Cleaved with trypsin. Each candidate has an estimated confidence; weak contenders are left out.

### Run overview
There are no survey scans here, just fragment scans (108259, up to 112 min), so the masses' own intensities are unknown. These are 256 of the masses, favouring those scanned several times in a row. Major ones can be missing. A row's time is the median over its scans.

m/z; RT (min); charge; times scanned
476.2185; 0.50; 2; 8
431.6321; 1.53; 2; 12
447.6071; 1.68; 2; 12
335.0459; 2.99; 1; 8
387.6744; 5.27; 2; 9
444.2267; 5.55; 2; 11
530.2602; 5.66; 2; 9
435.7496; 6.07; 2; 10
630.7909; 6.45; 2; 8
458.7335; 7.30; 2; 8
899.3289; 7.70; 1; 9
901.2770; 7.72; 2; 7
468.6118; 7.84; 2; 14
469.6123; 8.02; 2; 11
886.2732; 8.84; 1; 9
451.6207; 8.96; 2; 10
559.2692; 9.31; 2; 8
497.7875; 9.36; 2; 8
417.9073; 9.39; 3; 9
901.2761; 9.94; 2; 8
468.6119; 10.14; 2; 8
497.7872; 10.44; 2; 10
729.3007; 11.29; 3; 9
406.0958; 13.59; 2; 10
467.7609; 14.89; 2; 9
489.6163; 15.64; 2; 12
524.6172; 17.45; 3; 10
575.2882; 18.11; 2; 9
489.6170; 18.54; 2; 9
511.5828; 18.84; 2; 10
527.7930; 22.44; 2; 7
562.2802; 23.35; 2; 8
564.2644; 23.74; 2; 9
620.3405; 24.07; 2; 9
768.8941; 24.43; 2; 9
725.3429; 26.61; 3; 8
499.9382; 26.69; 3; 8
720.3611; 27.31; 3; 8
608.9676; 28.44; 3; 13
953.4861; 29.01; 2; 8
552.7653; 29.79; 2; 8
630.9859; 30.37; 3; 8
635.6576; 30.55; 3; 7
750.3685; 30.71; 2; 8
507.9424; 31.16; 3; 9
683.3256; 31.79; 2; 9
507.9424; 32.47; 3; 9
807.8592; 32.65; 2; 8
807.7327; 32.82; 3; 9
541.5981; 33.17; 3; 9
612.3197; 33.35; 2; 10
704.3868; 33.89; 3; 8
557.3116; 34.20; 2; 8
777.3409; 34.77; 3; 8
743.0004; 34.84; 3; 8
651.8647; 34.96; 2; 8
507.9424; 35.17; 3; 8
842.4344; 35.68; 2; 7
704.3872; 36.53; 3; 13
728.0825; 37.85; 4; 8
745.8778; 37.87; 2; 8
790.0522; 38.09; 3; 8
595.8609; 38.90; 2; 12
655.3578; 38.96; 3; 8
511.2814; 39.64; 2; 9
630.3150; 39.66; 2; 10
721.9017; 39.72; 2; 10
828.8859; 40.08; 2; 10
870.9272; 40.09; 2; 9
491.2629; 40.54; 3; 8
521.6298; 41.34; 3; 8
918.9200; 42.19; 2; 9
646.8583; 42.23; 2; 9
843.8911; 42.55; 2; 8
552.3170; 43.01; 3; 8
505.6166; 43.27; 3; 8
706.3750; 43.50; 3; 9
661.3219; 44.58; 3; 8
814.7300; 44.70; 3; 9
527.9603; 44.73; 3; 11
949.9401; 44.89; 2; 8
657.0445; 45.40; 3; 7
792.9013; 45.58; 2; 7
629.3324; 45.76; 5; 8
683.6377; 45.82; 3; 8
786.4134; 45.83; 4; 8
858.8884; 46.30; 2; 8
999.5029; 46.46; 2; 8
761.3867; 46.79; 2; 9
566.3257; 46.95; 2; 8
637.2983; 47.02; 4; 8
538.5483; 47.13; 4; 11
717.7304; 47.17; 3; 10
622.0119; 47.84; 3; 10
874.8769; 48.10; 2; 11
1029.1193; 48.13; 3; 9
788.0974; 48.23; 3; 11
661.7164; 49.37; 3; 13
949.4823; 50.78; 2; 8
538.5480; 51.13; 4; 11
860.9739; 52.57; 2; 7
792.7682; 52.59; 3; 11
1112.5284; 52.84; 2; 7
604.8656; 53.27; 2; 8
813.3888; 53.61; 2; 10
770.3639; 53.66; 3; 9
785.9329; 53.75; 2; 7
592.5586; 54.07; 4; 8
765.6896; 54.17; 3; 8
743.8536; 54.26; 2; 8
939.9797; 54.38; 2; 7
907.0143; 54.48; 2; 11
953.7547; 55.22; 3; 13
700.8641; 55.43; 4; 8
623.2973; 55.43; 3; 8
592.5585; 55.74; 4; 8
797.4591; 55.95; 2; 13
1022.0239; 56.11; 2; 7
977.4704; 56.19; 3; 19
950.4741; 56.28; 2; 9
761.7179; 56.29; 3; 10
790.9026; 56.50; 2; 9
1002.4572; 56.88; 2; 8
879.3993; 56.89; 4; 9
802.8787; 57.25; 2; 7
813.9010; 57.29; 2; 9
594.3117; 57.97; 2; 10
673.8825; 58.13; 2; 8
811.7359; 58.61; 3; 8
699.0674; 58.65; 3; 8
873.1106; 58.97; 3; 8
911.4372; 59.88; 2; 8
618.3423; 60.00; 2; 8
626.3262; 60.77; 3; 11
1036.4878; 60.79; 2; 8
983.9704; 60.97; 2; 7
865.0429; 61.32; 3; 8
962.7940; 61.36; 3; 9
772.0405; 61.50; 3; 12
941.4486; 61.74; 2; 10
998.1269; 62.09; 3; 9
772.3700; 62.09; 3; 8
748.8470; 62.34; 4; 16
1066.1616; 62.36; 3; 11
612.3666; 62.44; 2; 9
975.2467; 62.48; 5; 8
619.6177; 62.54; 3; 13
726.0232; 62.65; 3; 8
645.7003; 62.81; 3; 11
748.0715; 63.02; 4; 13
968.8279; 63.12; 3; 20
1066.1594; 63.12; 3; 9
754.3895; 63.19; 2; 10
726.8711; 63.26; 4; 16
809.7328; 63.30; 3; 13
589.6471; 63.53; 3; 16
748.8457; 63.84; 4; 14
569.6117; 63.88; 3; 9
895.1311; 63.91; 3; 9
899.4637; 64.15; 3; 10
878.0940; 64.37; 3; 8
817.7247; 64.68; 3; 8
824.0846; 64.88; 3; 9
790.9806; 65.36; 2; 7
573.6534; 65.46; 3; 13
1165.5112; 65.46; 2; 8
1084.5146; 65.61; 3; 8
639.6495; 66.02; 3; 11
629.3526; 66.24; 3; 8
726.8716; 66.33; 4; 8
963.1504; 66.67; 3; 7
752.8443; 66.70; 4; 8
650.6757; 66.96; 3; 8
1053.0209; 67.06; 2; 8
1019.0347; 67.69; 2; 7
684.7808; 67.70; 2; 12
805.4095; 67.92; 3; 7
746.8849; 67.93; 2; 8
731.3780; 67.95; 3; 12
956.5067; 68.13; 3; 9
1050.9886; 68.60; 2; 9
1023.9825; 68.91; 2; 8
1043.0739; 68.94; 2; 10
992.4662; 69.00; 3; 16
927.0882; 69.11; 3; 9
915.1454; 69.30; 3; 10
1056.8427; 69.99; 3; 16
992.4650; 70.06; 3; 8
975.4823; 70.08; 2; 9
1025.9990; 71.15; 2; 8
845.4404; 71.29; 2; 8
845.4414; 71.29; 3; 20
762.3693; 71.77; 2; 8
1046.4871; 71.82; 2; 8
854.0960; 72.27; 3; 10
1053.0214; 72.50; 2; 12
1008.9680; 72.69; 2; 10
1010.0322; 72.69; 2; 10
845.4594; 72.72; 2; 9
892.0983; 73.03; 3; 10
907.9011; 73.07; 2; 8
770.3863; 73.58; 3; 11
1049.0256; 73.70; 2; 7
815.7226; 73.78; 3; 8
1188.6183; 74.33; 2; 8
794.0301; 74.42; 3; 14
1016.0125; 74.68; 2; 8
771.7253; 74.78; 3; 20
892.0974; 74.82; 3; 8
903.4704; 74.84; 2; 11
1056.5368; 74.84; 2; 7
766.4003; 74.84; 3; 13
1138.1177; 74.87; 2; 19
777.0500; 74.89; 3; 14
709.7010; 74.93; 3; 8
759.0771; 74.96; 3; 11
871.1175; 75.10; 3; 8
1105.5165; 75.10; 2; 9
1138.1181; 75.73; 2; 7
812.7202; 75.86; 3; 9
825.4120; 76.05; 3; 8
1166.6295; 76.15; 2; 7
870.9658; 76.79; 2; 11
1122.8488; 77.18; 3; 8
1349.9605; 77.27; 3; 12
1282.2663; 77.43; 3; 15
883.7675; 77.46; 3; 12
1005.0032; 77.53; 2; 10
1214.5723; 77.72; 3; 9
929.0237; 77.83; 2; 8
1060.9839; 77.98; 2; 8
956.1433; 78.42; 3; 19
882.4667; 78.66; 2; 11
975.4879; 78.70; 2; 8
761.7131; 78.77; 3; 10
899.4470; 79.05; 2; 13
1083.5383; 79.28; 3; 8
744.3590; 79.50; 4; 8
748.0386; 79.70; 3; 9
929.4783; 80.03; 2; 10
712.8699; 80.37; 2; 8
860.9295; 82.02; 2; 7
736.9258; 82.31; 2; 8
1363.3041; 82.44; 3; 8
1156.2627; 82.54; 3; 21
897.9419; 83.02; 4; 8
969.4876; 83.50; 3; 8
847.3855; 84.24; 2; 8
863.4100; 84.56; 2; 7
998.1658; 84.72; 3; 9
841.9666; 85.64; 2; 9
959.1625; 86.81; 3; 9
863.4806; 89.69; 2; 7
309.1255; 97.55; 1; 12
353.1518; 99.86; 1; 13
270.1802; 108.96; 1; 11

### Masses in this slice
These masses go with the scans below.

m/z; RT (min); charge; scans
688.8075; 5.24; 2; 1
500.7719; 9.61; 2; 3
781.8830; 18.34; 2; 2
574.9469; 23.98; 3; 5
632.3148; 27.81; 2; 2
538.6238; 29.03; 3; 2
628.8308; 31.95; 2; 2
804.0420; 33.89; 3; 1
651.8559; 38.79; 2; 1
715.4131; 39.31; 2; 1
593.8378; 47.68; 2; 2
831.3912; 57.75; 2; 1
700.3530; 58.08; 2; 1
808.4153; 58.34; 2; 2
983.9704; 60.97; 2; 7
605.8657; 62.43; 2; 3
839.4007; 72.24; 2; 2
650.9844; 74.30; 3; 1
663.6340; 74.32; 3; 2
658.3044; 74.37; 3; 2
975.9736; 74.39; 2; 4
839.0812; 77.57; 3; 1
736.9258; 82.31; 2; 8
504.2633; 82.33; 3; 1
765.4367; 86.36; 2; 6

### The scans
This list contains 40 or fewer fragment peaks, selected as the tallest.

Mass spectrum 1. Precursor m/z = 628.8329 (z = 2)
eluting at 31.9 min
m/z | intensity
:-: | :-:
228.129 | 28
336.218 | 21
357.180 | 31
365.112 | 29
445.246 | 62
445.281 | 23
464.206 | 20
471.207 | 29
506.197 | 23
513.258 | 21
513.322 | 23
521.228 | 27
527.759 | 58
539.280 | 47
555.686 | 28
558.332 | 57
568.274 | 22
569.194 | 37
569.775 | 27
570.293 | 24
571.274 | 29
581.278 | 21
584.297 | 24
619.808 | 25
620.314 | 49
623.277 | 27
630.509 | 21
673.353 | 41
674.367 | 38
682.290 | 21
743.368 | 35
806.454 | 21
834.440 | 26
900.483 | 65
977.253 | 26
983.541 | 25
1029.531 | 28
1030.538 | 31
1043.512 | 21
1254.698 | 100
Peak labels:
y4: 445.246
y5 +I: 558.332
y6 +D: 673.353
y8 +NI: 900.483
y9 +E: 1029.531
b2 +IN: 228.129
b3 +E: 357.180
b5 +NI: 584.297
b6-NH3: 682.290
precursor-NH3 2+: 620.314
y9 isotope: 1030.538
Candidates, best first:
#1 INENIDIGNVR: 0.99

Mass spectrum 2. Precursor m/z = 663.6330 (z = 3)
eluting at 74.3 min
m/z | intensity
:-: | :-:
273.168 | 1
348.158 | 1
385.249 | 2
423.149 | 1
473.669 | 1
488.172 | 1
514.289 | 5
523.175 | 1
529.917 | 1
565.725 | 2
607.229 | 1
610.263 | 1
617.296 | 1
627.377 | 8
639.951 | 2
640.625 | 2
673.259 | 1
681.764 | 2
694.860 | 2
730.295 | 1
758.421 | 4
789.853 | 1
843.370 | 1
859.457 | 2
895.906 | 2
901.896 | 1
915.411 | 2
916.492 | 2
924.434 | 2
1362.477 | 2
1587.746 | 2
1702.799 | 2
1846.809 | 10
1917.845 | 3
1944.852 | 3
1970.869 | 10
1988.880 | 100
Peak labels:
y3 +IPR: 385.249
y4 +E: 514.289
y5 +I: 627.377
y6 +M: 758.421
y7 +T: 859.457
y8 +G: 916.492
y13: 1587.746
y14 +D: 1702.799
y16 +GS: 1846.809
y17 +A: 1917.845
y17 3+: 639.951
y14-NH3 2+: 843.370
y16-NH3 2+: 915.411
precursor: 1988.880
Candidates, best first:
#1 AAGSDLEYEVGTMIEIPR and a calcium ion in place of two protons (+37.947 Da), position not fixed by the fragments: 0.90

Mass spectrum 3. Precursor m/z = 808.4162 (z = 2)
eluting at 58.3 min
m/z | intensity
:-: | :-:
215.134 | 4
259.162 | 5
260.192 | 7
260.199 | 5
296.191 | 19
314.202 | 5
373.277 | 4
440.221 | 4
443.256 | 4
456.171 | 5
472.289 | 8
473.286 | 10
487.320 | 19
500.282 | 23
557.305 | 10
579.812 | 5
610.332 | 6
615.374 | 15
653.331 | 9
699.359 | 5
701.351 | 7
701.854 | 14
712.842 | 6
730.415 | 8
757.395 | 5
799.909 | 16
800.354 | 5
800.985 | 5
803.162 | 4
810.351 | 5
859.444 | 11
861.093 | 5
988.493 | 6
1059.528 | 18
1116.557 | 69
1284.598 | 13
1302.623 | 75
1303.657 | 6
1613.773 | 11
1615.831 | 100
Peak labels:
y2 +LK: 260.199
y3 +L: 373.277
y4 +N: 487.320
y5 +Q: 615.374
y6 +D: 730.415
y7 +E: 859.444
y8 +E: 988.493
y9 +A: 1059.528
y10 +G: 1116.557
y11 +W: 1302.623
y12 2+ +V: 701.351
b2 +LT: 215.134
b3 +V: 314.202
b4 +W: 500.282
b5 +G: 557.305
b7 +AE: 757.395
y11-H2O: 1284.598
b3-H2O: 296.191
b6-H2O: 610.332
a4: 472.289
precursor-NH3 2+: 799.909
precursor: 1615.831
Candidates, best first:
#1 LTVWGAEEDQNLLK: 0.99

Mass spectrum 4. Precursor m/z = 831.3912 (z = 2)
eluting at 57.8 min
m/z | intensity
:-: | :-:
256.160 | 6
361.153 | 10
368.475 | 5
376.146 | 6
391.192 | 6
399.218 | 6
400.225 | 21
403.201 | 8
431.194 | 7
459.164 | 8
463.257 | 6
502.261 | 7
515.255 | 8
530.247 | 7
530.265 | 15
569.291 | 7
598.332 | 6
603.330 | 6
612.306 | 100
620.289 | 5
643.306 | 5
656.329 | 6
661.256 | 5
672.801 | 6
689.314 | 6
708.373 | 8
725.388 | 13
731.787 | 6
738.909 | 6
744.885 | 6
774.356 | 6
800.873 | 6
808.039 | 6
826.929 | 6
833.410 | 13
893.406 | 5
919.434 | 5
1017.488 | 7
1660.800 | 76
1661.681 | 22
Peak labels:
y3 +PQR: 400.225
y4 +D: 515.255
y5 +P: 612.306
y6 +I: 725.388
y8 +EY: 1017.488
b4: 431.194
b5 +V: 530.265
y6-NH3: 708.373
y11-NH3 2+: 643.306
a4: 403.201
Candidates, best first:
#1 LMDAVDEYIPDPQR: 0.99

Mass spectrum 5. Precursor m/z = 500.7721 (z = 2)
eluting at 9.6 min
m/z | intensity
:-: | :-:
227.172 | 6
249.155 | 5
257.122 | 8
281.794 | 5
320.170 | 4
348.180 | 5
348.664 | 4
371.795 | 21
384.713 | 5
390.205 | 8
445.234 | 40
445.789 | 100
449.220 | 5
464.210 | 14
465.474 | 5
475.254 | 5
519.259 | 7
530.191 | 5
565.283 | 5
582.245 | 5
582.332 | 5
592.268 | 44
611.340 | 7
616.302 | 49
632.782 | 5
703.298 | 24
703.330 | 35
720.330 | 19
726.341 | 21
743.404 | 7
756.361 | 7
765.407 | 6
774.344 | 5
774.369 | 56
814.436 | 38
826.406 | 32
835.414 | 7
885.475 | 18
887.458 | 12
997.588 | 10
Peak labels:
y4: 390.205
y5 +E: 519.259
y6 +P: 616.302
y7 +S: 703.330
y8 +A: 774.369
y9 +L: 887.458
b2 +IL: 227.172
b6: 611.340
y8-H2O: 756.361
Candidates, best first:
#1 ILASPEASGR: 0.99

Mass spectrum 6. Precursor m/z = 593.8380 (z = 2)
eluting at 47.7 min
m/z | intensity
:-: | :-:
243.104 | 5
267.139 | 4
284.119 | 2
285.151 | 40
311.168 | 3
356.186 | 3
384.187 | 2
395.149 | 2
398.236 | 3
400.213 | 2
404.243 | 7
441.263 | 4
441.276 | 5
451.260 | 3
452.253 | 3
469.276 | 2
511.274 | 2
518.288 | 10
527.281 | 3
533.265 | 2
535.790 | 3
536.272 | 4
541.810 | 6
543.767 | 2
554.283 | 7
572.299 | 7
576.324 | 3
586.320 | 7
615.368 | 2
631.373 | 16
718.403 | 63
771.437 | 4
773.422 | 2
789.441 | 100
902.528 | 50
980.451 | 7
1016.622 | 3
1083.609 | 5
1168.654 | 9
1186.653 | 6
Peak labels:
y4: 404.243
y5 +N: 518.288
y6 +L: 631.373
y7 +S: 718.403
y8 +A: 789.441
y9 +L: 902.528
b3 +NGL: 285.151
b4 +L: 398.236
b5 +A: 469.276
y8-H2O: 771.437
b3-H2O: 267.139
b5-H2O: 451.260
a5: 441.276
Candidates, best first:
#1 NGLLASLNSVAK: 0.99

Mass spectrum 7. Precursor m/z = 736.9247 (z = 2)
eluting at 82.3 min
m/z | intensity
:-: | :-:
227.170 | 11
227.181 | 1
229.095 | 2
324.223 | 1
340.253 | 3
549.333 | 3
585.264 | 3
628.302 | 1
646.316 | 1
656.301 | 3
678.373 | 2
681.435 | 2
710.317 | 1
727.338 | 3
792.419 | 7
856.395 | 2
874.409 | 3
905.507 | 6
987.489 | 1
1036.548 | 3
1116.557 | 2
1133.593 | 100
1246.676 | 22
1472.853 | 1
Peak labels:
y5: 549.333
y6 +E: 678.373
y7 +N: 792.419
y8 +I: 905.507
y9 +M: 1036.548
y10 +P: 1133.593
y11 +I: 1246.676
b2 +IL: 227.170
b3 +I: 340.253
b6 +PMI: 681.435
y10-NH3: 1116.557
internal LIP: 324.223
internal PMINE: 585.264
internal PMINEA: 656.301
Candidates, best first:
#1 ILIPMINEAAFIK: 0.99

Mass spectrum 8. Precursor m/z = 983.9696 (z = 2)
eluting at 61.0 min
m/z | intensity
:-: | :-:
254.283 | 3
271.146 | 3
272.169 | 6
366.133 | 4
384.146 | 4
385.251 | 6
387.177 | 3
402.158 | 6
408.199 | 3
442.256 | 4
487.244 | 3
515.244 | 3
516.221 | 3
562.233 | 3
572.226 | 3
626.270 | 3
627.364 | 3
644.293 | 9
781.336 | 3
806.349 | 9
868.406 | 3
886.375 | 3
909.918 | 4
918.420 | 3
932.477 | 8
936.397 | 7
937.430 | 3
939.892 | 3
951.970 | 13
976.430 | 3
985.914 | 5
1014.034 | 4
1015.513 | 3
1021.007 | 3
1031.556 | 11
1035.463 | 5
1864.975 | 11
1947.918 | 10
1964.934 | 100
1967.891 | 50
Peak labels:
y2 +PR: 272.169
y3 +I: 385.251
y8: 932.477
y9 +V: 1031.556
b5: 402.158
b6 +L: 515.244
b7 +E: 644.293
b9 +YE: 936.397
b10 +V: 1035.463
b5-H2O: 384.146
b7-H2O: 626.270
precursor-CH4SO 2+: 951.970
Candidates, best first:
#1 AAGSDLEYEVGTM[Oxidation]IEIPR: 0.90

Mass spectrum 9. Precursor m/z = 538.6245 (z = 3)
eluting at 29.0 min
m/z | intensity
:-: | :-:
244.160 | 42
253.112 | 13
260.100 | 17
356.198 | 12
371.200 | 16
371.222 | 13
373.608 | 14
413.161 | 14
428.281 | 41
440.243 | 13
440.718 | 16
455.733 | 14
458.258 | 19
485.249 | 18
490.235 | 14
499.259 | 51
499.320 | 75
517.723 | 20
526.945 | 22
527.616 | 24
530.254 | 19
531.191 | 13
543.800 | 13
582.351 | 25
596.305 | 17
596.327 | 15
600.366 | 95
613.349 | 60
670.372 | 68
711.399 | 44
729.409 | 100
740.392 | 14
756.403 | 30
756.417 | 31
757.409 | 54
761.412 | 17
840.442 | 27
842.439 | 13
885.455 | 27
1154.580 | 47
Peak labels: no ion series assigned
Candidates, best first: not identified

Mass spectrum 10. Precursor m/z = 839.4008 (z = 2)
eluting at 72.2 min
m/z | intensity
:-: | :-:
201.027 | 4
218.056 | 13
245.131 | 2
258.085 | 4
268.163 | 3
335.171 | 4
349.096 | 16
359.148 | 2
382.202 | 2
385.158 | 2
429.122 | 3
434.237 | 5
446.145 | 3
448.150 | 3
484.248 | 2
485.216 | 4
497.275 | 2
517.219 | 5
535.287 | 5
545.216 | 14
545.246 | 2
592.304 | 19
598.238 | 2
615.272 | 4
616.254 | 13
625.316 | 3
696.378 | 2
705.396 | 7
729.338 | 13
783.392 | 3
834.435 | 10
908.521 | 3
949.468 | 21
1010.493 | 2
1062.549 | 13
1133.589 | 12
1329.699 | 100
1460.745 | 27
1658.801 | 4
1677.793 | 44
Peak labels:
y3 +MGK: 335.171
y4 +V: 434.237
y5 +T: 535.287
y6 +G: 592.304
y7 +L: 705.396
y8 +E: 834.435
y9 +D: 949.468
y10 +L: 1062.549
y11 +A: 1133.589
y13 +PV: 1329.699
y14 +M: 1460.745
b2 +GC[Carbamidomethyl]: 218.056
b3 +M: 349.096
b4 +P: 446.145
b5 +V: 545.216
b6 +A: 616.254
b7 +L: 729.338
b6-H2O: 598.238
a5: 517.219
precursor: 1677.793
internal PVA: 268.163
internal PVALDE: 625.316
Candidates, best first:
#1 GC[Carbamidomethyl]MPVALDELGTVMGK: 0.99

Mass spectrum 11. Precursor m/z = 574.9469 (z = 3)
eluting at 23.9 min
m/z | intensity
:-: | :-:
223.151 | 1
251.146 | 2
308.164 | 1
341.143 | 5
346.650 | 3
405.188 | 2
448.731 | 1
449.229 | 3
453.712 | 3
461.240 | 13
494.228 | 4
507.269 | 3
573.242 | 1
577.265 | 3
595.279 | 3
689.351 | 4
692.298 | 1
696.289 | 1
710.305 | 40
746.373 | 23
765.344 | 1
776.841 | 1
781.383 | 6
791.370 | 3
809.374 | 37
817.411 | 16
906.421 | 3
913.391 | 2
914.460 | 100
Peak labels: no ion series assigned
Candidates, best first: none found

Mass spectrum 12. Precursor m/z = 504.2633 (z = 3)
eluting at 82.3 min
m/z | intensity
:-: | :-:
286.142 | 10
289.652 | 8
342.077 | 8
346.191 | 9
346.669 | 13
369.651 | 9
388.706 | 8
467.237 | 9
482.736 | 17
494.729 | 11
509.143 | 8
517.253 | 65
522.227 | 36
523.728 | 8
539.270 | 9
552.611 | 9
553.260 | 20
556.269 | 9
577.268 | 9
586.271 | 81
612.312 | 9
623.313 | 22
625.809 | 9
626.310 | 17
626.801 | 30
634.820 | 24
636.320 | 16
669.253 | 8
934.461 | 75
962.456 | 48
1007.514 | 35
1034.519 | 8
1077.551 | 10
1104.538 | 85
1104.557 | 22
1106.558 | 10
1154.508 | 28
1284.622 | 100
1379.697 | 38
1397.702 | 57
Peak labels: no ion series assigned
Candidates, best first: unknown

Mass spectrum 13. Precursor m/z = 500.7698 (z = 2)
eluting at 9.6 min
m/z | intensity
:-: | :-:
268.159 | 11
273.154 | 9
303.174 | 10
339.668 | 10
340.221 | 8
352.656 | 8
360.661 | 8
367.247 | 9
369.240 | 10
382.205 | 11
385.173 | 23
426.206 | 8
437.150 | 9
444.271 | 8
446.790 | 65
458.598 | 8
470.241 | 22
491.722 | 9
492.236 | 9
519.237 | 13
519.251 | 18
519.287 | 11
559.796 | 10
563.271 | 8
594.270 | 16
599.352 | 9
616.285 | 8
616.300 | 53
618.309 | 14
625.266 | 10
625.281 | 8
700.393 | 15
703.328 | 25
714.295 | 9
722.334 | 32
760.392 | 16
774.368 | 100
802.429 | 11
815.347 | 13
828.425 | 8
Same precursor as scan 5 and at about the same time. Recurring here: scan 5's y5, y6, y7 and y8.
Peak labels:
y5: 519.251
y6 +P: 616.300
y7 +S: 703.328
y8 +A: 774.368
internal ASPE: 385.173
Candidates, best first:
#1 ILASPEASGR: 0.90

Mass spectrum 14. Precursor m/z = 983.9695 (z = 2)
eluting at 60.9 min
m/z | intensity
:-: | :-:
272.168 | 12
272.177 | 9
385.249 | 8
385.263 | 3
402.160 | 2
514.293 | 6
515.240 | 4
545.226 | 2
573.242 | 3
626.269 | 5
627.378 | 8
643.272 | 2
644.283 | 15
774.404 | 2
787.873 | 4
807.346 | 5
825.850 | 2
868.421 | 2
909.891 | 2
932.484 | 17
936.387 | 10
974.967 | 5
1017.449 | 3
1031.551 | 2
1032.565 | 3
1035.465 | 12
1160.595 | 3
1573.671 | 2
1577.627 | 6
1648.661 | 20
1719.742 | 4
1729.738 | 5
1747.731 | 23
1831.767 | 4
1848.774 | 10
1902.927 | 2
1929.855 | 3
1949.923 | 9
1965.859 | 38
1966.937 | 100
Same precursor as scan 8 and at about the same time. Recurring here: that scan's b6, b7, b9, b10, y2, y3, y8 and y9.
Peak labels:
y2 +PR: 272.168
y3 +I: 385.249
y4 +E: 514.293
y5 +I: 627.378
y6 +M[Oxidation]: 774.404
y8 +GT: 932.484
y9 +V: 1031.551
y10 +E: 1160.595
b5: 402.160
b6 +L: 515.240
b7 +E: 644.283
b8 +Y: 807.346
b9 +E: 936.387
b10 +V: 1035.465
b7-H2O: 626.269
b10-H2O: 1017.449
precursor-H2O 2+: 974.967
precursor: 1966.937
Candidates, best first:
#1 AAGSDLEYEVGTM[Oxidation]IEIPR: 0.99

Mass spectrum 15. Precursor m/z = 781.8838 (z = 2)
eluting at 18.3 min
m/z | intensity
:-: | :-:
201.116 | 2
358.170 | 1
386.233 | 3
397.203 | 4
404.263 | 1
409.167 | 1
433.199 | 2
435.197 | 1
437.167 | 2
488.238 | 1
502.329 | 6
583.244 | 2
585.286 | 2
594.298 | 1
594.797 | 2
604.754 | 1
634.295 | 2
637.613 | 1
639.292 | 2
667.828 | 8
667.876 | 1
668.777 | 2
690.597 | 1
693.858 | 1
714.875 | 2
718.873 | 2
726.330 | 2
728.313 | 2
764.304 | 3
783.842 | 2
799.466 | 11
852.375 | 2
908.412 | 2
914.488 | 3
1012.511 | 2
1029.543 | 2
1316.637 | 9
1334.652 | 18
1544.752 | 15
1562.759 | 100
Peak labels:
y4: 502.329
y7 +PAE: 799.466
y8 +D: 914.488
y11 2+ +GTD: 594.298
y12 +F: 1334.652
y12 2+: 667.828
b4: 433.199
b7 +TDD: 764.304
y3-NH3: 386.233
y11-H2O 2+: 585.286
y12-H2O: 1316.637
b3-H2O: 358.170
precursor: 1562.759
internal PAEV: 397.203
Candidates, best first:
#1 EVFGTDDPAEVQKK: 0.90

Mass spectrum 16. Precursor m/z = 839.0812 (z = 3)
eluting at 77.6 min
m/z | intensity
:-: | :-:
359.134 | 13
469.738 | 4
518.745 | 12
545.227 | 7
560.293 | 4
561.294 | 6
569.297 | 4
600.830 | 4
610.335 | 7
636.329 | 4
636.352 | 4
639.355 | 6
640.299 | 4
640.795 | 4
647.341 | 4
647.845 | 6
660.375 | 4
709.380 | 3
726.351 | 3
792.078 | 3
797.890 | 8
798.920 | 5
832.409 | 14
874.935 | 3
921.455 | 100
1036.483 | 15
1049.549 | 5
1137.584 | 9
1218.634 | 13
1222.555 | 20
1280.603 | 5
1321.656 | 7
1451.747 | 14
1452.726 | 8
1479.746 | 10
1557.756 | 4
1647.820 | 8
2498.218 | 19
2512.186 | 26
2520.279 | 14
Peak labels:
y5: 636.352
y8 +PGM: 921.455
y9 +D: 1036.483
y9 2+: 518.745
y10 +W: 1222.555
y11 2+ +G: 640.299
b12: 1137.584
b12 2+: 569.297
b14 2+ +VG: 647.341
b15 +W: 1479.746
b16 2+ +D: 797.890
b18 2+ +PG: 874.935
b12-H2O 2+: 560.293
b13-H2O: 1218.634
internal GWD: 359.134
y11 2+ isotope: 640.795
b14 2+ isotope: 647.845
Candidates, best first:
#1 AATE[Methyl]SGHVGIISVGWDPGMFSLNR: 0.30

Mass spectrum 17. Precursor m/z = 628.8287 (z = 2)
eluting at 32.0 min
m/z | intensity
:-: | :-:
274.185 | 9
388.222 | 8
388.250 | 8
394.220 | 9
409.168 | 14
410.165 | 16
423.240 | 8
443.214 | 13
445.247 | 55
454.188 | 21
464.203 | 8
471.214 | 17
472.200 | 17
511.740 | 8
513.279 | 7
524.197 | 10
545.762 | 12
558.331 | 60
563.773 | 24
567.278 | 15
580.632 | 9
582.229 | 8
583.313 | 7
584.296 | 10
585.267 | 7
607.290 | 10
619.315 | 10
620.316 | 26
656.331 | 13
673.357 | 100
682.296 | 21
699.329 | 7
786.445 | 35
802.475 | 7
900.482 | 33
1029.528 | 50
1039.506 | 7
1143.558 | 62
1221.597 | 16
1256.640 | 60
The same precursor as scan 1 and at about the same time. Shared peaks include scan 1's b5, y4, y5, y6, y8 and y9.
Peak labels:
y2 +VR: 274.185
y3 +N: 388.222
y4 +G: 445.247
y5 +I: 558.331
y6 +D: 673.357
y7 +I: 786.445
y8 +N: 900.482
y9 +E: 1029.528
y10 +N: 1143.558
b4: 471.214
b5 +I: 584.296
b6 +D: 699.329
y6-NH3: 656.331
y10-NH3 2+: 563.773
b4-NH3: 454.188
b5-NH3: 567.278
b6-NH3: 682.296
precursor-NH3 2+: 620.316
internal ENID: 472.200
Candidates, best first:
#1 INENIDIGNVR: 0.99

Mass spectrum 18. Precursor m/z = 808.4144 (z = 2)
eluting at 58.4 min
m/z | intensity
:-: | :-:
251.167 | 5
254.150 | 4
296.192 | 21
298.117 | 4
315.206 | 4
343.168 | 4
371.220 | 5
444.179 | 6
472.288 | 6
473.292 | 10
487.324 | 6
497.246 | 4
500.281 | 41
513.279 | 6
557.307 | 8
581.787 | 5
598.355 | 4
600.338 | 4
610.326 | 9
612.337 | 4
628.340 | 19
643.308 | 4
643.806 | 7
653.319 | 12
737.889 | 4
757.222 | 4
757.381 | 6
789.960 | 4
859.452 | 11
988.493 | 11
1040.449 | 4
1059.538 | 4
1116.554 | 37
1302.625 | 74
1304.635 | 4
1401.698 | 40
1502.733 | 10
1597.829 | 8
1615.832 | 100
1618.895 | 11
The same precursor as scan 3 and at about the same time. Shared peaks include that scan's b5, b7, y4, y7, y8, y9, y10 and y11.
Peak labels:
y4: 487.324
y7 +EDQ: 859.452
y8 +E: 988.493
y9 +A: 1059.538
y10 +G: 1116.554
y11 +W: 1302.625
y12 +V: 1401.698
y13 +T: 1502.733
b4: 500.281
b5 +G: 557.307
b6 +A: 628.340
b7 +E: 757.381
y5-NH3: 598.355
y11-NH3 2+: 643.308
b3-H2O: 296.192
b6-H2O: 610.326
a4: 472.288
precursor: 1615.832
y11-NH3 2+ isotope: 643.806
Candidates, best first:
#1 LTVWGAEEDQNLLK: 0.99

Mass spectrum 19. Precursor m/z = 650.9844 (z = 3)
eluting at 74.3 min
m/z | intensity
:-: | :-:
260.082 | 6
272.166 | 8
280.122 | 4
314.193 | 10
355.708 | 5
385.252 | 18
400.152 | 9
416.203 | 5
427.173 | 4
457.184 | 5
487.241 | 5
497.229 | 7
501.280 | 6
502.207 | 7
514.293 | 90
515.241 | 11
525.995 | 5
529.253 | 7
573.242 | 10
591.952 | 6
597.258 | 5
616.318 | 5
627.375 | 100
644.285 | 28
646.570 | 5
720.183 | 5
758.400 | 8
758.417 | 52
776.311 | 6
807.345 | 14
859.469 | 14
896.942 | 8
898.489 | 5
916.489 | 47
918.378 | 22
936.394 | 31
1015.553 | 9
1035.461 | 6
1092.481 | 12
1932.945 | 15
Against scan 14, this peptide measures about 15.99 Da lighter. The peaks in common include that scan's b7, b8, b9, b10, y2, y3, y4 and y5. Moved by the same mass: that scan's y6 to 758.417, y8 to 916.489, y9 to 1015.553.
Peak labels:
y2 +PR: 272.166
y3 +I: 385.252
y4 +E: 514.293
y5 +I: 627.375
y5 2+: 314.193
y6 +M: 758.417
y7 +T: 859.469
y8 +G: 916.489
y9 +V: 1015.553
b6: 515.241
b7 +E: 644.285
b8 +Y: 807.345
b9 +E: 936.394
b10 +V: 1035.461
b11 +G: 1092.481
y8-H2O: 898.489
b6-H2O: 497.229
b9-H2O: 918.378
Candidates, best first:
#1 AAGSDLEYEVGTMIEIPR: 0.99

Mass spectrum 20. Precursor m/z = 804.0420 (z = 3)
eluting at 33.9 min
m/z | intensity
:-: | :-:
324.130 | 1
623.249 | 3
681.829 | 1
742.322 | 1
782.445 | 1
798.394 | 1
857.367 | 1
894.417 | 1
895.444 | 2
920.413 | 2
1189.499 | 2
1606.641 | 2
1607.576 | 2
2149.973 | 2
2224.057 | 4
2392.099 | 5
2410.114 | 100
Peak labels:
y7: 782.445
y21: 2224.057
b3 +ADH: 324.130
b7: 623.249
b10 +PSI: 920.413
b21: 2149.973
precursor: 2410.114
Candidates, best first:
#1 ADHGNGAPSIEGTYEESHAIINK: 0.90

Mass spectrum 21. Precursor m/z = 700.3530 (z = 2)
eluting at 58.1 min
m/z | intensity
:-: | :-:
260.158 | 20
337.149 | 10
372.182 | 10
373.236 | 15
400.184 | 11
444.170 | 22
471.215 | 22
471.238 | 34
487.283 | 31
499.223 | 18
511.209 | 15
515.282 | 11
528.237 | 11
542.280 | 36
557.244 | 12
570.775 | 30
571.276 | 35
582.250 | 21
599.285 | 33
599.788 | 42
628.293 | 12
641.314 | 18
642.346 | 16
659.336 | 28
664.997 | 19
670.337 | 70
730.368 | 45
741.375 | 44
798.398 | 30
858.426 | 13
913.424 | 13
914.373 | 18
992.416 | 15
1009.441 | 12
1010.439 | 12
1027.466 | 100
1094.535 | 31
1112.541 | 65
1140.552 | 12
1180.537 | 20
Peak labels:
y3 +GAL: 260.158
y5 +NI: 487.283
y7 +GD: 659.336
y8 +A: 730.368
y9 +Q: 858.426
b4: 471.238
b5 +A: 542.280
b6 +Q: 670.337
b7 +A: 741.375
b8 +G: 798.398
b9 +D: 913.424
b10 +N: 1027.466
b11 +I: 1140.552
y7-H2O: 641.314
b10-H2O: 1009.441
b10-NH3: 1010.439
b12-NH3: 1180.537
a6: 642.346
internal EAQA: 400.184
internal DEAQ: 444.170
Candidates, best first:
#1 LLDEAQAGDNIGAL: 0.99

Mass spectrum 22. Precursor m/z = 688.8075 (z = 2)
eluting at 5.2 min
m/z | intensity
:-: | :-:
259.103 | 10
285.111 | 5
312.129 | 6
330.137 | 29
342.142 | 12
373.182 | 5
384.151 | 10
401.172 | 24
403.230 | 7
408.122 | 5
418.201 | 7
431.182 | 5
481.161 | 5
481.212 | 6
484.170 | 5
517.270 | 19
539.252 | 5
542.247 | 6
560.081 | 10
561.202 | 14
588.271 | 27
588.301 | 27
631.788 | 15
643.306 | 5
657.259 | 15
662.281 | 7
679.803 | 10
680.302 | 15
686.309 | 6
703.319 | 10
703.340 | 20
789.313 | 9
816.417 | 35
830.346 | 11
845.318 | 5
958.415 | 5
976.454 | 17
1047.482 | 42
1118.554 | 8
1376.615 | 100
Peak labels:
y4: 403.230
y5 +N: 517.270
y6 +A: 588.301
y7 +D: 703.340
y8 +L: 816.417
y9 +C[Carbamidomethyl]: 976.454
y10 +A: 1047.482
y12 2+ +GA: 588.271
y13 2+ +S: 631.788
b3 +NSG: 259.103
b4 +A: 330.137
b5 +A: 401.172
b6 +C[Carbamidomethyl]: 561.202
b8 +LD: 789.313
y7-NH3: 686.309
y9-H2O: 958.415
b4-H2O: 312.129
b5-NH3: 384.151
b7-NH3: 657.259
a5: 373.182
precursor-H2O 2+: 679.803
precursor-NH3 2+: 680.302
precursor: 1376.615
Candidates, best first:
#1 NSGAAC[Carbamidomethyl]LDANGQAK: 0.99

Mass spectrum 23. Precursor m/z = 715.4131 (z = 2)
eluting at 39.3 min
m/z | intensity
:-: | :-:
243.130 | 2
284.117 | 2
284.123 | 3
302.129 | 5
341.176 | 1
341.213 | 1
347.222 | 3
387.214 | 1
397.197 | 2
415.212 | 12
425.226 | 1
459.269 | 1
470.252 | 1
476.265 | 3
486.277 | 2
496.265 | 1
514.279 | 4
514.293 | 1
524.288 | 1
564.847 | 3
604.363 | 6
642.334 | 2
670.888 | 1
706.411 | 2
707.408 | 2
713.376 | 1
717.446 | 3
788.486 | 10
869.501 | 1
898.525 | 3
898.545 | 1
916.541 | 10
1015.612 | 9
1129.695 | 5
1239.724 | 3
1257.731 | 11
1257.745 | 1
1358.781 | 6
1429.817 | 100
Peak labels:
y3 +TVK: 347.222
y4 +E: 476.265
y5 +K: 604.363
y6 +L: 717.446
y7 +A: 788.486
y8 +Q: 916.541
y9 +V: 1015.612
y10 2+ +L: 564.847
y11 +E: 1257.745
y12 +T: 1358.781
b3 +ATE: 302.129
b4 +L: 415.212
b5 +V: 514.293
b6 +Q: 642.334
b7 +A: 713.376
y8-H2O: 898.545
y11-H2O: 1239.724
y12-H2O 2+: 670.888
b3-H2O: 284.123
b5-H2O: 496.265
precursor-H2O 2+: 706.411
precursor: 1429.817
Candidates, best first:
#1 ATELVQALKETVK: 0.99

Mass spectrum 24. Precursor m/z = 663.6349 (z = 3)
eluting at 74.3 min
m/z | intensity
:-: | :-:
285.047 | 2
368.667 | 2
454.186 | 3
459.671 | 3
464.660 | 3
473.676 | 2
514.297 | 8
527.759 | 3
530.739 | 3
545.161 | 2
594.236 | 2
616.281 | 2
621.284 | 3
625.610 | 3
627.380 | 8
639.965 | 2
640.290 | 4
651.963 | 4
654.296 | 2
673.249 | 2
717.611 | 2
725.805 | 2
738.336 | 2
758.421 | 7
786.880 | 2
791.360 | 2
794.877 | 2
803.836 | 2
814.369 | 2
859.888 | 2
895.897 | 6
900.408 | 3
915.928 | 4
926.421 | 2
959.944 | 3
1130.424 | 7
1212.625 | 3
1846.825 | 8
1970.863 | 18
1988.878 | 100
Peak labels:
y4: 514.297
y5 +I: 627.380
y6 +M: 758.421
y16: 1846.825
y16 3+: 616.281
Candidates, best first:
#1 AAGSDLEYEVGTMIEIPR + a potassium ion in place of a proton (+37.956 Da) (site open): 0.40

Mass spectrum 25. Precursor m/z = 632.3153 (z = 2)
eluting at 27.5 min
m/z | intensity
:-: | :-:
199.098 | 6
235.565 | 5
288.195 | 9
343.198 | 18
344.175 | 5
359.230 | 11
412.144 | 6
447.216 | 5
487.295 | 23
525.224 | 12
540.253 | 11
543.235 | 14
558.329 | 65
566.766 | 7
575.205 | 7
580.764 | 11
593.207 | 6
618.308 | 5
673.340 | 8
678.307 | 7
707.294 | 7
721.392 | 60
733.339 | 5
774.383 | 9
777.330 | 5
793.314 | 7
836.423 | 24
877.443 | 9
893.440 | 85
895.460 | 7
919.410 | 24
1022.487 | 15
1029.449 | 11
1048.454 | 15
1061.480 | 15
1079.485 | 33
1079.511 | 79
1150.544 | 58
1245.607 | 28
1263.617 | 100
Peak labels:
y2 +LR: 288.195
y3 +A: 359.230
y4 +Q: 487.295
y5 +A: 558.329
y6 +Y: 721.392
y7 +D: 836.423
y8 +G: 893.440
y8 2+: 447.216
y9 +E: 1022.487
y10 +G: 1079.511
y10 2+: 540.253
y11 +A: 1150.544
b6: 543.235
b8 +YA: 777.330
y10-H2O: 1061.480
y11-H2O 2+: 566.766
b6-H2O: 525.224
precursor: 1263.617
Candidates, best first:
#1 LAGEGDYAQALR: 0.99

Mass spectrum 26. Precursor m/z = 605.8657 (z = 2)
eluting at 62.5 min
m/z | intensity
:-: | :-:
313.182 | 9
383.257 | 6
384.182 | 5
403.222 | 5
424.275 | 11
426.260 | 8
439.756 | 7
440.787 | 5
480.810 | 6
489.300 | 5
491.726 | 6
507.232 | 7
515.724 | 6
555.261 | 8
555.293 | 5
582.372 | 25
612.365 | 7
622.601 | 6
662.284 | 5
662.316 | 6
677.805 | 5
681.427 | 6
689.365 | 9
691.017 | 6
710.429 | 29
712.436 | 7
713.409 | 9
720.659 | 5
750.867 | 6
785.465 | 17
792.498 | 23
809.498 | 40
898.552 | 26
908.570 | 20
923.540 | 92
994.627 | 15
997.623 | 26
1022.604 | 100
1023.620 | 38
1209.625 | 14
Peak labels:
y7: 785.465
y8 +L: 898.552
y9 +V: 997.623
b3 +NVV: 313.182
b4 +L: 426.260
b5 +R: 582.372
b7 +PL: 792.498
b8 +M: 923.540
b9 +V: 1022.604
Candidates, best first:
#1 NVVLRPLMVVA: 0.99

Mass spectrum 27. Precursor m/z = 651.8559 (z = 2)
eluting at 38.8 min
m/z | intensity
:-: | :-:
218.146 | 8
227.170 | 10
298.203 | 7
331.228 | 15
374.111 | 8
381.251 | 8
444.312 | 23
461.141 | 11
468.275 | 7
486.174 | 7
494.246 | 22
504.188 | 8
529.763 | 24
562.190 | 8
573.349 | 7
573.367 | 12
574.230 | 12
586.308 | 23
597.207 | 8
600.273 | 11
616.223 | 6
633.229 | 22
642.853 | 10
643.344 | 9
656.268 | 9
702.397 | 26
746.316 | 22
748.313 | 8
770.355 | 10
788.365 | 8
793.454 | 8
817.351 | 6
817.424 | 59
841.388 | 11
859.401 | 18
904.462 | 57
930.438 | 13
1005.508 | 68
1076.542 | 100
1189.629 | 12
Peak labels:
y2 +AK: 218.146
y3 +L: 331.228
y4 +L: 444.312
y5 +E: 573.367
y6 +E: 702.397
y7 +D: 817.424
y8 +S: 904.462
y9 +T: 1005.508
y10 +A: 1076.542
y11 +L: 1189.629
b8: 859.401
y9-H2O 2+: 494.246
y10-H2O 2+: 529.763
y11-H2O 2+: 586.308
b4-H2O: 381.251
b5-H2O: 468.275
b8-H2O: 841.388
precursor-H2O 2+: 642.853
precursor-NH3 2+: 643.344
Candidates, best first:
#1 ILATSDEELLAK: 0.99

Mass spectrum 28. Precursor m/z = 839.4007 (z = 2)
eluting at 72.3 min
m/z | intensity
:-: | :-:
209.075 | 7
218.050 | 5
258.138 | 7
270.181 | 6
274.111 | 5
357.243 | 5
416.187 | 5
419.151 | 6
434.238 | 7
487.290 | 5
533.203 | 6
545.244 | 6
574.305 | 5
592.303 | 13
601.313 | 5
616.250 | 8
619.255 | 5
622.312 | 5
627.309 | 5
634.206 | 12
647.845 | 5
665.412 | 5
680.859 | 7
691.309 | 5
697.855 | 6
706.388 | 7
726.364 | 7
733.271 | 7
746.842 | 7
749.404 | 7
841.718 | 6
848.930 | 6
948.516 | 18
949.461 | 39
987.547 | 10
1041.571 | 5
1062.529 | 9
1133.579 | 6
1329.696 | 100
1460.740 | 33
The same precursor as scan 10 and at about the same time. Shared peaks include that scan's b6, y4, y6, y9, y10, y11, y13 and y14.
Peak labels:
y4: 434.238
y6 +GT: 592.303
y9 +DEL: 949.461
y10 +L: 1062.529
y11 +A: 1133.579
y13 +PV: 1329.696
y14 +M: 1460.740
b6: 616.250
y6-H2O: 574.305
Candidates, best first:
#1 GC[Carbamidomethyl]MPVALDELGTVMGK: 0.90

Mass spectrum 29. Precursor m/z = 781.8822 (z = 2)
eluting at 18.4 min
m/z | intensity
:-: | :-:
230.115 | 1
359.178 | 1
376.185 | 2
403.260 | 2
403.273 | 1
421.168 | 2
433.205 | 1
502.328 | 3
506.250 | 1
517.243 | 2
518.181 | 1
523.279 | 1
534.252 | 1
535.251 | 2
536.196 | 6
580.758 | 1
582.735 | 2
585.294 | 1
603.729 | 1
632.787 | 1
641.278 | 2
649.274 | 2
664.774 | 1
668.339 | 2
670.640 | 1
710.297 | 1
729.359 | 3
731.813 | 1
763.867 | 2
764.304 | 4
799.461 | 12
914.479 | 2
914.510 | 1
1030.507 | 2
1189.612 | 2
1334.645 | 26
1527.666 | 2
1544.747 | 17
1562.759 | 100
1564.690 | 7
Same precursor as scan 15 and at about the same time. Recurring here: scan 15's b4, b7, y4, y7, y8 and y12.
Peak labels:
y3 +QKK: 403.260
y4 +V: 502.328
y7 +PAE: 799.461
y8 +D: 914.479
y12: 1334.645
b3 +EVF: 376.185
b4 +G: 433.205
b5 +T: 534.252
b6 +D: 649.274
b7 +D: 764.304
y9-H2O 2+: 506.250
y11-H2O 2+: 585.294
precursor: 1562.759
internal FGTD: 421.168
Candidates, best first:
#1 EVFGTDDPAEVQKK: 0.99

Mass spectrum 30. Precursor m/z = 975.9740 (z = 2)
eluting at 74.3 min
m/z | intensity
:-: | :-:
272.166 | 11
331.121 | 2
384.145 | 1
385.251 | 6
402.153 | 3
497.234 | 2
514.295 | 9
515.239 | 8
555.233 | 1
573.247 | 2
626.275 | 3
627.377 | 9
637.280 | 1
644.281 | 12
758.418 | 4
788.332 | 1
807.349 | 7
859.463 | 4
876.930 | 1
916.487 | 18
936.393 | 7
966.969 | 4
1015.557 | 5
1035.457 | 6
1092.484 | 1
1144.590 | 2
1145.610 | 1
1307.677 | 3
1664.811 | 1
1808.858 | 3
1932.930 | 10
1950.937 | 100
Same neutral mass as scan 19, in a different charge state and at about the same time. Shared peaks include scan 19's y2, y3, y4, y5, y6, y7, y8 and y9.
Peak labels:
y2 +PR: 272.166
y3 +I: 385.251
y4 +E: 514.295
y5 +I: 627.377
y6 +M: 758.418
y7 +T: 859.463
y8 +G: 916.487
y9 +V: 1015.557
y10 +E: 1144.590
y11 +Y: 1307.677
y14 +DLE: 1664.811
y16 +GS: 1808.858
b5: 402.153
b6 +L: 515.239
b7 +E: 644.281
b8 +Y: 807.349
b9 +E: 936.393
b10 +V: 1035.457
b11 +G: 1092.484
b5-H2O: 384.145
b6-H2O: 497.234
b7-H2O: 626.275
precursor-H2O 2+: 966.969
precursor: 1950.937
internal AGSD: 331.121
Candidates, best first:
#1 AAGSDLEYEVGTMIEIPR: 0.99

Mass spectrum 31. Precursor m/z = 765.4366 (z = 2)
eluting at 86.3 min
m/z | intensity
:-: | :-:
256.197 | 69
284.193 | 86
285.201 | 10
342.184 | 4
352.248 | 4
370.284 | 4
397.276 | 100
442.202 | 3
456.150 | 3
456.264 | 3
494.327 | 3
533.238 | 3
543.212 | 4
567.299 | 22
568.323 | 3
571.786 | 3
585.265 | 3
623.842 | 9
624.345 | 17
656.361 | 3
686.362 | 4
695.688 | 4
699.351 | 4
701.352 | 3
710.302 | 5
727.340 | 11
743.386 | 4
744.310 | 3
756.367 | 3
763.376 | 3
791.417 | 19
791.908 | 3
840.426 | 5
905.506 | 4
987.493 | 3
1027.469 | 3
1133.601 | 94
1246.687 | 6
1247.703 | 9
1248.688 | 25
Peak labels:
y8: 905.506
y10 +PM: 1133.601
y10 2+: 567.299
y11 +I: 1246.687
y11 2+: 623.842
b2 +[Carbamidomethyl]-IL: 284.193
b3 +I: 397.276
b4 +P: 494.327
a2: 256.197
internal IPM: 342.184
internal PMINE: 585.265
Candidates, best first:
#1 [Carbamidomethyl]-ILIPMINEAAFIK: 0.40

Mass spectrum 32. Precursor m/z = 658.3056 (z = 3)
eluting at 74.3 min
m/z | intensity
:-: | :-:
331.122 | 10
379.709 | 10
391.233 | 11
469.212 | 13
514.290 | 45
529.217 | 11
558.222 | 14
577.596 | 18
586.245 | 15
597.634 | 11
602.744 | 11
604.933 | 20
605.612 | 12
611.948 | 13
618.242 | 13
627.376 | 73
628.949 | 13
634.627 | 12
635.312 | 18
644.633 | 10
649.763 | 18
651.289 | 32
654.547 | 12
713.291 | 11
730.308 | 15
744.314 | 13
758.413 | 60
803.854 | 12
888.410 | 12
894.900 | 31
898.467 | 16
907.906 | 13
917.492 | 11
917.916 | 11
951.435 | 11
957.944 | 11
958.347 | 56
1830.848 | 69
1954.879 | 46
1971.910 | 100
Peak labels:
y4: 514.290
y5 +I: 627.376
y6 +M: 758.413
y6 2+: 379.709
y16: 1830.848
y17 2+ +A: 951.435
y17 3+: 634.627
b9: 958.347
y8-H2O: 898.467
internal AGSD: 331.122
Candidates, best first:
#1 AAGSDLEYEVGTMIEIPR and a sodium ion in place of a proton (+21.982 Da), position not fixed by the fragments: 0.40

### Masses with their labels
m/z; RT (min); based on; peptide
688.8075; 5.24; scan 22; NSGAAC[Carbamidomethyl]LDANGQAK
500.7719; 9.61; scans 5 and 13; ILASPEASGR
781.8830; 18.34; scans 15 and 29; EVFGTDDPAEVQKK
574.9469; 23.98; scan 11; not assigned
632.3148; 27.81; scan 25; LAGEGDYAQALR
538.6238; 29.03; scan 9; not assigned
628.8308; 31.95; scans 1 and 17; INENIDIGNVR
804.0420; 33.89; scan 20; ADHGNGAPSIEGTYEESHAIINK
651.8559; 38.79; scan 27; ILATSDEELLAK
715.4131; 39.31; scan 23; ATELVQALKETVK
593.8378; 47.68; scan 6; NGLLASLNSVAK
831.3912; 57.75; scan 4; LMDAVDEYIPDPQR
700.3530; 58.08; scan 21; LLDEAQAGDNIGAL
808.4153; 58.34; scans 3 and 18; LTVWGAEEDQNLLK
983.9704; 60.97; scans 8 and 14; AAGSDLEYEVGTM[Oxidation]IEIPR
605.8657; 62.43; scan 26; NVVLRPLMVVA
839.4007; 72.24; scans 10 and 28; GC[Carbamidomethyl]MPVALDELGTVMGK
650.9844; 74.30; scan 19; AAGSDLEYEVGTMIEIPR
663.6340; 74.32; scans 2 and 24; AAGSDLEYEVGTMIEIPR with a calcium ion in place of two protons (+37.947 Da) (unlocalised)
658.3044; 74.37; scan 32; AAGSDLEYEVGTMIEIPR plus a sodium ion in place of a proton (+21.982 Da), site not determined (only a guess)
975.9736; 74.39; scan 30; AAGSDLEYEVGTMIEIPR
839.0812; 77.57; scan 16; AATE[Methyl]SGHVGIISVGWDPGMFSLNR (only a guess)
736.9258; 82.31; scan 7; ILIPMINEAAFIK
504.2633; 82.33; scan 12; not assigned
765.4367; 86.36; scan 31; [Carbamidomethyl]-ILIPMINEAAFIK (only a guess)